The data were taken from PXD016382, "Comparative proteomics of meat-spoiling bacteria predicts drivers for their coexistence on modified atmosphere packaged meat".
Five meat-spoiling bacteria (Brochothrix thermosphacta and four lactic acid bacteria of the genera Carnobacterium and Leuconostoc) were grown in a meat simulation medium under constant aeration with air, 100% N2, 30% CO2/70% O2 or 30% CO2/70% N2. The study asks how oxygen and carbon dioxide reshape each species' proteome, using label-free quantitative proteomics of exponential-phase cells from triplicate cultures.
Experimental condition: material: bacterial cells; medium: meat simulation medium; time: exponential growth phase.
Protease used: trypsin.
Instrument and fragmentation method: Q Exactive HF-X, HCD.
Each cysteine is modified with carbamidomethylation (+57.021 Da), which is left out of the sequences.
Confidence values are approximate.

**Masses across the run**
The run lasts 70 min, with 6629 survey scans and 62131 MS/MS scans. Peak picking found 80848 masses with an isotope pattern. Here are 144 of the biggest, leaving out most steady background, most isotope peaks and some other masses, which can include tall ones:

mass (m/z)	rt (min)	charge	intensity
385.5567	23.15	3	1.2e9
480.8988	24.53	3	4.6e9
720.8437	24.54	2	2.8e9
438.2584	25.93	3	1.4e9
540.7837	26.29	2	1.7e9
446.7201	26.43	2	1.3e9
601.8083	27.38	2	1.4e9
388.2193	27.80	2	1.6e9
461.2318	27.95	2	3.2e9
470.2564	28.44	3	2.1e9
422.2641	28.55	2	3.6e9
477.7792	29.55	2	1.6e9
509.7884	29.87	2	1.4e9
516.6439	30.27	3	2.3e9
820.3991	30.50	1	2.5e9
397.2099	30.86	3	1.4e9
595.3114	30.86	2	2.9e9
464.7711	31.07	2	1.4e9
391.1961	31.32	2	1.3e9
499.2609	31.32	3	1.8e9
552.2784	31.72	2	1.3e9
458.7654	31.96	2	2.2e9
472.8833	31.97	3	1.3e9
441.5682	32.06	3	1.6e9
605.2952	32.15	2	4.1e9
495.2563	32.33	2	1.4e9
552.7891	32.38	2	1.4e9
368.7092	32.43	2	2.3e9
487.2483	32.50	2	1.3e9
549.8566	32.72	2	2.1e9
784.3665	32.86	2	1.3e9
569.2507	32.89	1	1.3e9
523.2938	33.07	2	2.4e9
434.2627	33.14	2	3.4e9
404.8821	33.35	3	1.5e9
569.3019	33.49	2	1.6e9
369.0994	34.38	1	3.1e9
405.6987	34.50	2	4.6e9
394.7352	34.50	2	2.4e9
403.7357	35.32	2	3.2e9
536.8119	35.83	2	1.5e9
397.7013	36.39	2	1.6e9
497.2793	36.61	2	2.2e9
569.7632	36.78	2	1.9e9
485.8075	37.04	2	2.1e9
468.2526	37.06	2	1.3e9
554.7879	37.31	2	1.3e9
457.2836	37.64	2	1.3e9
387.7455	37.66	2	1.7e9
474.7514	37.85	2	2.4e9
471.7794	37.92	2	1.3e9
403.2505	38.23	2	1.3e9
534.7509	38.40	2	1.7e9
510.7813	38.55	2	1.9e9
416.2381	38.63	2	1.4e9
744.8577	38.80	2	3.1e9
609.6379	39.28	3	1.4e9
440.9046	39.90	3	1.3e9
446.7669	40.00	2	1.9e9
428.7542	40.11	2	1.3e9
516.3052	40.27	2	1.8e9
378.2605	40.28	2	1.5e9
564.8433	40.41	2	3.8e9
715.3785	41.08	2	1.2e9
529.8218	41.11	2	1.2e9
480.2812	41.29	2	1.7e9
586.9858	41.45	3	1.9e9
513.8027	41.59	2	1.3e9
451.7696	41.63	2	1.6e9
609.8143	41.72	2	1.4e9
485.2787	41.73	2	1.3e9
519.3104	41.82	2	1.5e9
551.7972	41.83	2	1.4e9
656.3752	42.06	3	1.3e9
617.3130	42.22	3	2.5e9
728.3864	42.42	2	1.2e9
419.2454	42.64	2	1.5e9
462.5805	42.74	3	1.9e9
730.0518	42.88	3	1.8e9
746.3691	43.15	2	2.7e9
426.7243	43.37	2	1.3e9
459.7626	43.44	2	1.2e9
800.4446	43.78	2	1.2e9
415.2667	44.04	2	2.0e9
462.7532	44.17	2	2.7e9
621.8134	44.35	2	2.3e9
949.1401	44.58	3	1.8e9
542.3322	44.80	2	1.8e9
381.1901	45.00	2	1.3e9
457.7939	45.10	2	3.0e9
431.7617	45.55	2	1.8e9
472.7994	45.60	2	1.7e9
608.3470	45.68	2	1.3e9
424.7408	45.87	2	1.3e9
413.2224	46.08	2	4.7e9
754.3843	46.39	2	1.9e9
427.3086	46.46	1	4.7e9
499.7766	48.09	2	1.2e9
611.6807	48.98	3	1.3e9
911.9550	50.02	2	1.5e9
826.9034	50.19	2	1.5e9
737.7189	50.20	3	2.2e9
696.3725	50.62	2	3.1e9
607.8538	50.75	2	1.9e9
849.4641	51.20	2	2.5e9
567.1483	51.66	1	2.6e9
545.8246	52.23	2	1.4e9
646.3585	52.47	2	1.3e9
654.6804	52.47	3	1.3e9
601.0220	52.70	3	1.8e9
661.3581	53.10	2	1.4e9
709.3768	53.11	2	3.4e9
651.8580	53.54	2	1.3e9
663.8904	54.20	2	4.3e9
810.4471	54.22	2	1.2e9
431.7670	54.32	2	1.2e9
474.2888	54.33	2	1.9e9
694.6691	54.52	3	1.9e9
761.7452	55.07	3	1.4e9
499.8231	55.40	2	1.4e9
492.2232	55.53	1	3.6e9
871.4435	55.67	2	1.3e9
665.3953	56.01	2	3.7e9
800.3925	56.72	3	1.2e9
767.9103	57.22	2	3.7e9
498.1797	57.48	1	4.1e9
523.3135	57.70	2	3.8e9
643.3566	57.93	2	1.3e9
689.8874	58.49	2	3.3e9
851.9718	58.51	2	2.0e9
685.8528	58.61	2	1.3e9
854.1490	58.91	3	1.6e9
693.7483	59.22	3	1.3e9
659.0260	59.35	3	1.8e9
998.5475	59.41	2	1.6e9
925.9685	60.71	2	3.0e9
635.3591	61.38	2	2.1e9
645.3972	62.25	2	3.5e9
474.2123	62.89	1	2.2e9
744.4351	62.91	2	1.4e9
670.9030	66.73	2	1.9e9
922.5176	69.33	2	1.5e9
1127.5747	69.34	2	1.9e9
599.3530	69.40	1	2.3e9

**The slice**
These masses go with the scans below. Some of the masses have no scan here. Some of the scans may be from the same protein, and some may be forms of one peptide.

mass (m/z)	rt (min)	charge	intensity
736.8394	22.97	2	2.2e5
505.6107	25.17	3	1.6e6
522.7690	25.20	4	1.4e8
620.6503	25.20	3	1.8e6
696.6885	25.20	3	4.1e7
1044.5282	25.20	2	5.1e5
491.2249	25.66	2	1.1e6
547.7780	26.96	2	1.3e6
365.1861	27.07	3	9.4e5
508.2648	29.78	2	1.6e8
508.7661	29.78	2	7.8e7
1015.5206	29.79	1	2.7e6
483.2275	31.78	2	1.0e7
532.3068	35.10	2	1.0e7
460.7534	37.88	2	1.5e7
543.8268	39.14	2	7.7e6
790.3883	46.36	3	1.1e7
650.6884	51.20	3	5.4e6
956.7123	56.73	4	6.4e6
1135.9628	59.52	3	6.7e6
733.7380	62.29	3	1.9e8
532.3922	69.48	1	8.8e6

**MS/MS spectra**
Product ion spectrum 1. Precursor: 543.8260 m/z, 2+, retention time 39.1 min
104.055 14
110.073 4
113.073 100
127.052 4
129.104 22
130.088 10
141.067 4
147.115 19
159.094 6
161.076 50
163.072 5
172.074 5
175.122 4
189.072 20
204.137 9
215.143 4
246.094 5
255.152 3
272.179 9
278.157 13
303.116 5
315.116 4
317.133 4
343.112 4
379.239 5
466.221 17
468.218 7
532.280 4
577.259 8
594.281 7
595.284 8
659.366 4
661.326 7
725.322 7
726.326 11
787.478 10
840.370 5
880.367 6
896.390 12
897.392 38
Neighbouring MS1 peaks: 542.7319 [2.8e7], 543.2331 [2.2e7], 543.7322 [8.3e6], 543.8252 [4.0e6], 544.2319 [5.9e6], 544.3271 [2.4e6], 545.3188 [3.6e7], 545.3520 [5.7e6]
Rank 1: KGEWIGIVGK
Posterior probability: 30%
From: Energy-coupling factor transporter ATPase (RAK27_04010, A0AAW9JVY5), if the peptide is right
Fragment matches: y1 = 147.115; y2 = 204.137; y1-NH3 = 130.088; immonium W = 159.094

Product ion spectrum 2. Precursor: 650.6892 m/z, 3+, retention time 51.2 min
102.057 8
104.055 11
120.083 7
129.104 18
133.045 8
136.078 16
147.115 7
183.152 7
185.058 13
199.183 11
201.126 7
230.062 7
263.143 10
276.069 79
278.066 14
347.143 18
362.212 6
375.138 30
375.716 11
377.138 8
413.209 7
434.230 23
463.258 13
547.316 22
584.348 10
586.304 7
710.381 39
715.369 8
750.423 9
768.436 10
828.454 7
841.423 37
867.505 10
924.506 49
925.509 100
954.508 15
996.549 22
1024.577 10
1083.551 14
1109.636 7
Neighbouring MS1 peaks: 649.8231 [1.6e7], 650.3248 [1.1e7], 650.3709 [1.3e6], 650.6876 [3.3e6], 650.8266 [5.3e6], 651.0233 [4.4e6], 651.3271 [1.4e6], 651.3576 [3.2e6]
Rank 1: LKEVNPSVEIMYIGTEK
Posterior probability: 99%
From: UDP-N-acetylglucosamine--N-acetylmuramyl-(pentapeptide) pyrophosphoryl-undecaprenol N-acetylglucosamine transferase (murG, A0AAW9K8L1)
Fragment matches: y1 = 147.115; y4 = 434.230; y5 = 547.316; y6 = 710.381; y7 = 841.423; y8 = 954.508; y9 = 1083.551; b5 = 584.348; b7 = 768.436; b8 = 867.505; b9 = 996.549; b10 = 1109.636; y1-H2O = 129.104; b7-H2O = 750.423; b7-H2O++ = 375.716; internal-PSVE = 413.209; immonium E = 102.057; immonium M = 104.055; immonium Y = 136.078

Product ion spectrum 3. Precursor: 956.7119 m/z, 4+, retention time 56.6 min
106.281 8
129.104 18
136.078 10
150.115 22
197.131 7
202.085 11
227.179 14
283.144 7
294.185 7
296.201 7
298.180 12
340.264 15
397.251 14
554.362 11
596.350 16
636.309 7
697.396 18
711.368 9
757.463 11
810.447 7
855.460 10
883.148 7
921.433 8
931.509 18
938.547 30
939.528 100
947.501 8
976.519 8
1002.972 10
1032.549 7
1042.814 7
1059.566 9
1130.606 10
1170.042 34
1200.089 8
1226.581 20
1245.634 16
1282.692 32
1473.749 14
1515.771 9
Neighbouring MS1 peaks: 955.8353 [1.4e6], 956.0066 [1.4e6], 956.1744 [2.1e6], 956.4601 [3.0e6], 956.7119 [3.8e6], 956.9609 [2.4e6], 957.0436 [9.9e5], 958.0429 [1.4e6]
Rank 1: unidentified

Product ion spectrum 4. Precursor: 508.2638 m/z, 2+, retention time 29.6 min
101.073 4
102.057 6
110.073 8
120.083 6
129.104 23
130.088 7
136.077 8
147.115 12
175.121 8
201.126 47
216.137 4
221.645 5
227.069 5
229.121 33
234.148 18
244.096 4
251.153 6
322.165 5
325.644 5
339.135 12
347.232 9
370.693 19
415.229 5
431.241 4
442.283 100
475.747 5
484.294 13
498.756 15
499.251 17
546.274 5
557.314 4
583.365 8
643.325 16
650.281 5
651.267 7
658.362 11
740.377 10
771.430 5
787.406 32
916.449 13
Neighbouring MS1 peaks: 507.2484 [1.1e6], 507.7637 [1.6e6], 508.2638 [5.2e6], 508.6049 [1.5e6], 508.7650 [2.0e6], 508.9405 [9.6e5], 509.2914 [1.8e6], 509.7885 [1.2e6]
Rank 1: VEETDPGIR
Posterior probability: 98%
From: Elongation factor P (efp, A0AAW9K1X3)
Fragment matches: y1 = 175.121; y4 = 442.283; y4++ = 221.645; y5 = 557.314; y6 = 658.362; y7 = 787.406; y8 = 916.449; b2 = 229.121; a2 = 201.126; immonium E = 102.057
Further peaks fit a co-eluting peptide: QDGMVHISK, charge 2, m/z 507.76; its peaks: y1 = 147.115; y2 = 234.148; b2 = 244.096; y3 = 347.232; y4 = 484.294; y5 = 583.365; y7 = 771.430

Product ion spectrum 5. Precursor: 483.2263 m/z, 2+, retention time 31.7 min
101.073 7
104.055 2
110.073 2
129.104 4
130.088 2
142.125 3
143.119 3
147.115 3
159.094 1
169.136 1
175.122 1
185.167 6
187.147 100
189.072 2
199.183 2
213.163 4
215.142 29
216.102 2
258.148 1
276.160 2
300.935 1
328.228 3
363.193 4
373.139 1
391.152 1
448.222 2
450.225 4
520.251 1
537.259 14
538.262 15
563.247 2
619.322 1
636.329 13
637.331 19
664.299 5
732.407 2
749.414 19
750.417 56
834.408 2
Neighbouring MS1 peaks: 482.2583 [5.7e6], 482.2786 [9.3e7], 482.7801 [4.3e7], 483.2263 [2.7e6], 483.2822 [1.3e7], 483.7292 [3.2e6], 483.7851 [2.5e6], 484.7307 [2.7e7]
Rank 1: MGITDASDR
Posterior probability: 90%
From: UDP-N-acetylglucosamine--N-acetylmuramyl-(pentapeptide) pyrophosphoryl-undecaprenol N-acetylglucosamine transferase (murG, A0AAW9K8L1)
Fragment matches: y1 = 175.122; y4 = 448.222; y5 = 563.247; y6 = 664.299; y8 = 834.408; b2 = 189.072; y4-NH3++ = 216.102; immonium M = 104.055

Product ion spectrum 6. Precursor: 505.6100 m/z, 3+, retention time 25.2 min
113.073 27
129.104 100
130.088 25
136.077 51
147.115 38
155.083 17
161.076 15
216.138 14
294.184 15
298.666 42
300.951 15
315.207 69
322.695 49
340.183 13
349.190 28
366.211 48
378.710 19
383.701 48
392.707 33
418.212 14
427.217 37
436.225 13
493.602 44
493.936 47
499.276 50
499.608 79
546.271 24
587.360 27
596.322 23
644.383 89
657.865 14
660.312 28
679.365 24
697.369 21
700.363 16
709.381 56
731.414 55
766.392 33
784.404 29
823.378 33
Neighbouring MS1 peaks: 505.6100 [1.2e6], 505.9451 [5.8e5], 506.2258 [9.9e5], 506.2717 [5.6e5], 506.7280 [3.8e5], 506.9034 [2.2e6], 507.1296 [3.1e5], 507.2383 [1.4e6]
Rank 1: PGIRGDTSSGGSKPAK
Posterior probability: 99%
From: Elongation factor P (efp, A0AAW9K1X3)
Fragment matches: y1 = 147.115; y3 = 315.207; y6 = 587.360; y6++ = 294.184; y7 = 644.383; y7++ = 322.695; y8 = 731.414; y8++ = 366.211; y15++ = 709.381; b2 = 155.083; b6 = 596.322; b6++ = 298.666; b7 = 697.369; b7++ = 349.190; b8 = 784.404; b8++ = 392.707; b9++ = 436.225; y1-H2O = 129.104; y1-NH3 = 130.088; b7-H2O = 679.365; b7-H2O++ = 340.183; b8-H2O = 766.392; b8-H2O++ = 383.701; b9-H2O++ = 427.217; precursor-H2O+++ = 499.608; internal-SK = 216.138

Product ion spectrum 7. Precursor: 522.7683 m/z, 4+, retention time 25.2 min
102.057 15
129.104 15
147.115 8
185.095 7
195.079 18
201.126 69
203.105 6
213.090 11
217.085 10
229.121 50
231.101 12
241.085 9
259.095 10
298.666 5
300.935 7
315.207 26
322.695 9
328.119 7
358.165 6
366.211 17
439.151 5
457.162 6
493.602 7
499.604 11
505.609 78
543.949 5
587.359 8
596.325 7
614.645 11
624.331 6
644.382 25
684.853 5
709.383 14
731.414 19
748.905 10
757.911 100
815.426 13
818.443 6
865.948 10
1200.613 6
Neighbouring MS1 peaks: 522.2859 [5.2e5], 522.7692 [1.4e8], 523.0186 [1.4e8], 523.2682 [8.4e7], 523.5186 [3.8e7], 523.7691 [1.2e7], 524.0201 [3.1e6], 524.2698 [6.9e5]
Relative to scan 6, this peptide measures about 573.24 Da heavier. The two peak together, so the shorter may have broken off the longer in the ion source. The peaks in common include that scan's y1, y3, y6, y7, y7++, y8, y8++ and y15++.
Rank 1: VEETDPGIRGDTSSGGSKPAK
Posterior probability: 99%
From: Elongation factor P (efp, A0AAW9K1X3)
Fragment matches: y1 = 147.115; y3 = 315.207; y6 = 587.359; y7 = 644.382; y7++ = 322.695; y8 = 731.414; y8++ = 366.211; y9 = 818.443; y13++ = 624.331; y15++ = 709.383; y16++ = 757.911; y16+++ = 505.609; y17++ = 815.426; y17+++ = 543.949; y18++ = 865.948; b2 = 229.121; b3 = 358.165; y1-H2O = 129.104; y16-H2O++ = 748.905; a2 = 201.126; internal-DP-CO = 185.095; internal-ET-CO = 203.105; internal-DP = 213.090; internal-TD = 217.085; internal-ET = 231.101; internal-EE-H2O = 241.085; internal-EE = 259.095; internal-PGIRGD = 596.325; immonium E = 102.057

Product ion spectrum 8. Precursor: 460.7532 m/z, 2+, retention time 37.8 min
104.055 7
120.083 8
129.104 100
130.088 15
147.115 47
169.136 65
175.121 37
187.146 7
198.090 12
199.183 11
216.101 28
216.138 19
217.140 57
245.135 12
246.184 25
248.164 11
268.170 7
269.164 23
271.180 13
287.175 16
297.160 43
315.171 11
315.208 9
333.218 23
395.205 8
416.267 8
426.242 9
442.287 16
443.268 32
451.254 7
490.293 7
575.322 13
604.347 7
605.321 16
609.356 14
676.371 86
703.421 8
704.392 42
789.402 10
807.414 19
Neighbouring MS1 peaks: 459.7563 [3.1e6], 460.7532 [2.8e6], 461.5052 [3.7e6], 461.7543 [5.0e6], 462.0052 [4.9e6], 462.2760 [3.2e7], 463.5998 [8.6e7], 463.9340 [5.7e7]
Rank 1: LMTDTLAR
Posterior probability: 80%
From: UDP-N-acetylglucosamine--N-acetylmuramyl-(pentapeptide) pyrophosphoryl-undecaprenol N-acetylglucosamine transferase (murG, A0AAW9K8L1), if the peptide is right
Fragment matches: y1 = 175.121; y5 = 575.322; y6 = 676.371; y7 = 807.414; b2 = 245.135; y4-H2O = 442.287; y4-NH3 = 443.268; y7-H2O = 789.402; y7-H2O++ = 395.205; a2 = 217.140; immonium M = 104.055

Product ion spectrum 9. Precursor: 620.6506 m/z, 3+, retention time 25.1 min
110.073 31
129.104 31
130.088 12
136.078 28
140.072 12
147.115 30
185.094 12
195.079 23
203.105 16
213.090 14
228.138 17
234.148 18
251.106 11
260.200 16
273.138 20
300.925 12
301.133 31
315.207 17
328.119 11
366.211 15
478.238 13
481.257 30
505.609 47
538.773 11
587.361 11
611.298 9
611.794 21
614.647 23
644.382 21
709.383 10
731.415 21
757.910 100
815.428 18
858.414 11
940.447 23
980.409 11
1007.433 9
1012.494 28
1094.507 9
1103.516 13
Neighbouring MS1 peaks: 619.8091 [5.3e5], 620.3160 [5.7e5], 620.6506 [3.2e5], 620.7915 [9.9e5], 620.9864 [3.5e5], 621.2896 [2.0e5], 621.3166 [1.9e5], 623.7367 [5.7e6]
Against scan 7, the neutral mass is about 228.11 Da lighter. The two peak together, so the shorter may have broken off the longer in the ion source. Recurring here: that scan's y6, y7, y8, y8++, y15++, y16++, y16+++ and y17++.
Rank 1: ETDPGIRGDTSSGGSKPAK
Posterior probability: 90%
From: Elongation factor P (efp, A0AAW9K1X3)
Fragment matches: y1 = 147.115; y3 = 315.207; y6 = 587.361; y7 = 644.382; y8 = 731.415; y8++ = 366.211; y15++ = 709.383; y16++ = 757.910; y16+++ = 505.609; y17++ = 815.428; y1-H2O = 129.104; y1-NH3 = 130.088; b2-H2O = 213.090; b3-H2O = 328.119; a2 = 203.105; precursor-H2O+++ = 614.647

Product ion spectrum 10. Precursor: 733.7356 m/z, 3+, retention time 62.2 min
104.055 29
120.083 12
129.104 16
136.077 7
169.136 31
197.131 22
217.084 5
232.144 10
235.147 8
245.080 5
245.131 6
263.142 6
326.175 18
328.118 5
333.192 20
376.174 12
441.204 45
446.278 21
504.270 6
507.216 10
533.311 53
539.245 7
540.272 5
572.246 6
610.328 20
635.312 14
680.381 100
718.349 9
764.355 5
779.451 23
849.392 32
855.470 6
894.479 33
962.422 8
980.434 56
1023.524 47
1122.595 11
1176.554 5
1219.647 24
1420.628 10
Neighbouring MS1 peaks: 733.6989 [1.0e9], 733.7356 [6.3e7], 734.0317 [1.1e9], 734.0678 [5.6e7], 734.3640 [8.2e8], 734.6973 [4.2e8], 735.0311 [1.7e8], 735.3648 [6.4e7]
Rank 1: not identified

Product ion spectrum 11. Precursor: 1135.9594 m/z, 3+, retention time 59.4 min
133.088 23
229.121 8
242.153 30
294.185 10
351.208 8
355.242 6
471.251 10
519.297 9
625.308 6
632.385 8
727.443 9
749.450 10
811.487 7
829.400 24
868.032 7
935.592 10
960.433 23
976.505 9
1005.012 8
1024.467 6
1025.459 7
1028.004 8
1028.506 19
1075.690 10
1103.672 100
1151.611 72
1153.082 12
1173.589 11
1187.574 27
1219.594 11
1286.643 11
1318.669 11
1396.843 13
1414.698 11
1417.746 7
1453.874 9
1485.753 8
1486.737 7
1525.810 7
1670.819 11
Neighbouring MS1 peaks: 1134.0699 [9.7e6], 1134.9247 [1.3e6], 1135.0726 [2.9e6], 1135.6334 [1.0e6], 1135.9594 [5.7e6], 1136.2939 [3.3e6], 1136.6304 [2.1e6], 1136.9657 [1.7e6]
Rank 1: unassigned

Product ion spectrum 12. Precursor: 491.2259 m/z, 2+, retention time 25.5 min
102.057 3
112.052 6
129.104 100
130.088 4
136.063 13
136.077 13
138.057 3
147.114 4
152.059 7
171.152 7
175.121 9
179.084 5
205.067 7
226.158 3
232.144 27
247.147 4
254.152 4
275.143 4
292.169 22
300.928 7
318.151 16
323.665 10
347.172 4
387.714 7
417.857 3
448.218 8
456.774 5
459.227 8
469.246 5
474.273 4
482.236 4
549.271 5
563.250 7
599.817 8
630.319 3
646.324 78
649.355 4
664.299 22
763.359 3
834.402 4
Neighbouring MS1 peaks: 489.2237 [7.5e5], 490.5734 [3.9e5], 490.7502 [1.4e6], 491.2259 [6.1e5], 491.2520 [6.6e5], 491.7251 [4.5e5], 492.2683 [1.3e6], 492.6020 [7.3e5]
Compared with scan 5, the neutral mass is about 16.00 Da heavier. The peaks in common include scan 5's y1, y4, y5, y6 and y8. Moved by the same mass: scan 5's b2 to 205.067.
Rank 1: M(ox)GITDASDR
Posterior probability: 99%
From: UDP-N-acetylglucosamine--N-acetylmuramyl-(pentapeptide) pyrophosphoryl-undecaprenol N-acetylglucosamine transferase (murG, A0AAW9K8L1)
Fragment matches: y1 = 175.121; y4 = 448.218; y5 = 563.250; y6 = 664.299; y8 = 834.402; b2 = 205.067; b3 = 318.151; b3-CH4SO = 254.152; precursor-CH4SO++ = 459.227

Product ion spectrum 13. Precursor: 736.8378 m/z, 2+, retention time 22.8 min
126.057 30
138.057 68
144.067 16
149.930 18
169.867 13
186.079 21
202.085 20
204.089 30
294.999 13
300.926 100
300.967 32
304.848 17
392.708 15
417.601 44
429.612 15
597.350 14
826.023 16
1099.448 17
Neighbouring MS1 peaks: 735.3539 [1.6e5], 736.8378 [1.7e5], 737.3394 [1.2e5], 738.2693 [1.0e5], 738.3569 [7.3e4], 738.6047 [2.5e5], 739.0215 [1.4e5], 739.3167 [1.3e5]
Rank 1: none found

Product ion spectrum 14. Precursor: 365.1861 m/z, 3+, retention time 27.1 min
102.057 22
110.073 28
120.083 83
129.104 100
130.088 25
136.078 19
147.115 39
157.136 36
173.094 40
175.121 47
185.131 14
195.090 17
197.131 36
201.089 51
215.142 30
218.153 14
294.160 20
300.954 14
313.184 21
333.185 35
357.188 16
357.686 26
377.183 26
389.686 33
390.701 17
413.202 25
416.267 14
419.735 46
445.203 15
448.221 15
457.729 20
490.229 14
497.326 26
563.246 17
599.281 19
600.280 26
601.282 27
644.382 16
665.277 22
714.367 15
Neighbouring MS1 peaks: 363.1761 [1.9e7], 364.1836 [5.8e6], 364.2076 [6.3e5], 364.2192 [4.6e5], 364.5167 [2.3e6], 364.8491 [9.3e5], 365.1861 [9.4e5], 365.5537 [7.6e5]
Relative to scan 5, this peptide measures about 128.10 Da heavier. The peaks in common include scan 5's y1, y4 and y5.
Rank 1: KMGITDASDR
Posterior probability: 90%
From: UDP-N-acetylglucosamine--N-acetylmuramyl-(pentapeptide) pyrophosphoryl-undecaprenol N-acetylglucosamine transferase (murG, A0AAW9K8L1)
Fragment matches: y1 = 175.121; y3 = 377.183; y4 = 448.221; y5 = 563.246

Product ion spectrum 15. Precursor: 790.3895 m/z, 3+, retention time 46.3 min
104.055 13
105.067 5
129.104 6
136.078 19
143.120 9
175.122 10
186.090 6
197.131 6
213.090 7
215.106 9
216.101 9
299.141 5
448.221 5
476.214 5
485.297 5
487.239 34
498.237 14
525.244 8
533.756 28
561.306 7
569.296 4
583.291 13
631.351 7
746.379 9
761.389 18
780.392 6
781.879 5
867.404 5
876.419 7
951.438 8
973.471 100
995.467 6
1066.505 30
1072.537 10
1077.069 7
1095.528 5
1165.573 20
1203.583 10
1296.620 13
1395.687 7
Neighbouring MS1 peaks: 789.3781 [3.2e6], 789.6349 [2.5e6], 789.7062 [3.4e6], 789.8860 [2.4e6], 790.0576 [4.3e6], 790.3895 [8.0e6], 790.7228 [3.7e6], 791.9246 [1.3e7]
Rank 1: NAESLTHNGAAVMVPDAELTGDR at M+1
Posterior probability: 99%
From: UDP-N-acetylglucosamine--N-acetylmuramyl-(pentapeptide) pyrophosphoryl-undecaprenol N-acetylglucosamine transferase (murG, A0AAW9K8L1)
Fragment matches: y1 = 175.122; y4 = 448.221; y5 = 561.306; y7 = 761.389; y8 = 876.419; y9 = 973.471; y9++ = 487.239; y10 = 1072.537; y11 = 1203.583; b2 = 186.090; b8 = 867.404; b10 = 995.467; b10++ = 498.237; b11 = 1066.505; b11++ = 533.756; b12 = 1165.573; b12++ = 583.291; b13 = 1296.620; b14 = 1395.687; y4-NH3++ = 216.101; b11-NH3++ = 525.244; internal-VP = 197.131; internal-PD = 213.090; immonium M = 104.055

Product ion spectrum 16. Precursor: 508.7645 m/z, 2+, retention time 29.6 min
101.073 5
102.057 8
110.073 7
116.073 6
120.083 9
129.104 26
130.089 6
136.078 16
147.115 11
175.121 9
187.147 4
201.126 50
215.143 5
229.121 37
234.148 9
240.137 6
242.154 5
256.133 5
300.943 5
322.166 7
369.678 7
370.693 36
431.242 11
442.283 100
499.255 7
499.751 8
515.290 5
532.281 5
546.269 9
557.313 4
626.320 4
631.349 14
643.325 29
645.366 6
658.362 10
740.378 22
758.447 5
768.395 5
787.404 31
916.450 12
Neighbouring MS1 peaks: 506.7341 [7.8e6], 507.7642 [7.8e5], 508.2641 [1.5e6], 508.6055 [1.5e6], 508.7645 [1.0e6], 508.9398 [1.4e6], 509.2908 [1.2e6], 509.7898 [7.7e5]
Rank 1: VEETDPGIR at M+1
Posterior probability: 99%
From: Elongation factor P (efp, A0AAW9K1X3)
Fragment matches: y1 = 175.121; y4 = 442.283; y5 = 557.313; y6 = 658.362; y7 = 787.404; y8 = 916.450; b2 = 229.121; a2 = 201.126; precursor-H2O++ = 499.255; precursor-NH3++ = 499.751; immonium E = 102.057

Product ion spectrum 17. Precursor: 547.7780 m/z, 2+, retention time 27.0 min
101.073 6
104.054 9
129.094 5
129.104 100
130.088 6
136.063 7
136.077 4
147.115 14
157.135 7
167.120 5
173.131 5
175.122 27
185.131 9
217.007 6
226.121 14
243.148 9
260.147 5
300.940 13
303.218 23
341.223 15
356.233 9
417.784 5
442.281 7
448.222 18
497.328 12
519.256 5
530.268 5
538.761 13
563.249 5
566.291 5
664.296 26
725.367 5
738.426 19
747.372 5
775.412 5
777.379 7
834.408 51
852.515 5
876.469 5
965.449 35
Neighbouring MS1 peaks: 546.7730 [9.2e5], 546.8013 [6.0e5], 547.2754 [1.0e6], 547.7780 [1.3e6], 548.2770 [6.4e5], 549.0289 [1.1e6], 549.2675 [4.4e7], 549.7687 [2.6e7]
Rank 1: KMGITDASDR at M+1
Posterior probability: 99%
From: UDP-N-acetylglucosamine--N-acetylmuramyl-(pentapeptide) pyrophosphoryl-undecaprenol N-acetylglucosamine transferase (murG, A0AAW9K8L1)
Fragment matches: y1 = 175.122; y4 = 448.222; y5 = 563.249; y6 = 664.296; y7 = 777.379; y8 = 834.408; y9 = 965.449; b2 = 260.147; precursor-NH3++ = 538.761; immonium M = 104.054

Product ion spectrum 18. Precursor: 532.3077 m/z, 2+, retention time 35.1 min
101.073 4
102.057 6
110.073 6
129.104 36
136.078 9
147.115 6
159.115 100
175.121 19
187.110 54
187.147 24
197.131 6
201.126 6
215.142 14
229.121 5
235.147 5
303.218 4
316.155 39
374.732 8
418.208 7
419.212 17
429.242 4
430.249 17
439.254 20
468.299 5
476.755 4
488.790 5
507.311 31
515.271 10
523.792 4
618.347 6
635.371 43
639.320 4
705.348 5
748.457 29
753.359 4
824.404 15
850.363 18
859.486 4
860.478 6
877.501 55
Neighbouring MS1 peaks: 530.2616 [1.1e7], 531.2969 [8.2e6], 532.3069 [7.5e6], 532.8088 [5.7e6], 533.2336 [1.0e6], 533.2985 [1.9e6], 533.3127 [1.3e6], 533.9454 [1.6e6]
Rank 1: SVEIQGFKR
Posterior probability: 99%
From: UDP-N-acetylglucosamine--N-acetylmuramyl-(pentapeptide) pyrophosphoryl-undecaprenol N-acetylglucosamine transferase (murG, A0AAW9K8L1)
Fragment matches: y1 = 175.121; y2 = 303.218; y4 = 507.311; y5 = 635.371; y6 = 748.457; y6++ = 374.732; y7 = 877.501; y7++ = 439.254; y8++ = 488.790; b2 = 187.110; b3 = 316.155; b4 = 429.242; y5-NH3 = 618.347; y7-H2O = 859.486; y7-NH3 = 860.478; y7-H2O++ = 430.249; a2 = 159.115; precursor-NH3++ = 523.792; internal-VE-CO = 201.126; internal-VE = 229.121; immonium Q = 101.073; immonium E = 102.057

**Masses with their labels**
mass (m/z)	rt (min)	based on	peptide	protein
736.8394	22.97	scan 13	not assigned	-
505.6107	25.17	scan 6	PGIRGDTSSGGSKPAK	efp
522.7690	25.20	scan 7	VEETDPGIRGDTSSGGSKPAK	efp
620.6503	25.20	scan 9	ETDPGIRGDTSSGGSKPAK	efp
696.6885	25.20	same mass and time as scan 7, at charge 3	VEETDPGIRGDTSSGGSKPAK	efp
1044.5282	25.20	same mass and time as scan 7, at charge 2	VEETDPGIRGDTSSGGSKPAK	efp
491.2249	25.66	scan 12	M(ox)GITDASDR	murG
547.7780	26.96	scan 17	KMGITDASDR at M+1	murG
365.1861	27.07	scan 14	KMGITDASDR	murG
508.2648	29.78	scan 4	VEETDPGIR	efp
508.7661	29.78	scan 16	VEETDPGIR at M+1	efp
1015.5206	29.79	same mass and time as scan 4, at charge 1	VEETDPGIR	efp
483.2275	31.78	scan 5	MGITDASDR	murG
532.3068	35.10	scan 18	SVEIQGFKR	murG
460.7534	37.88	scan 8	LMTDTLAR (uncertain)	murG, if the peptide is right
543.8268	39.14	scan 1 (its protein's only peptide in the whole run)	KGEWIGIVGK (only a guess)	Energy-coupling factor transporter ATPase (A0AAW9JVY5), if the peptide is right (rests on one peptide)
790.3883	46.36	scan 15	NAESLTHNGAAVMVPDAELTGDR at M+1	murG
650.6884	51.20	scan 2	LKEVNPSVEIMYIGTEK	murG
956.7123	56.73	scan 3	not assigned	-
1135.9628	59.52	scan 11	not assigned	-
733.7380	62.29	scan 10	not assigned	-
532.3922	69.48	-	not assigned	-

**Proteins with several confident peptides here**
- Scans 2, 5, 12, 14, 15, 17 and 18: 5 peptides of UDP-N-acetylglucosamine--N-acetylmuramyl-(pentapeptide) pyrophosphoryl-undecaprenol N-acetylglucosamine transferase (murG, A0AAW9K8L1). These scans cover residues 24-40, 56-64, 301-323 and 347-356 of its 365 residues. Scan 8 may belong here too.
- Scans 4, 6, 7, 9 and 16: 4 peptides of Elongation factor P (efp, A0AAW9K1X3). These scans cover residues 133-153 of its 185 residues.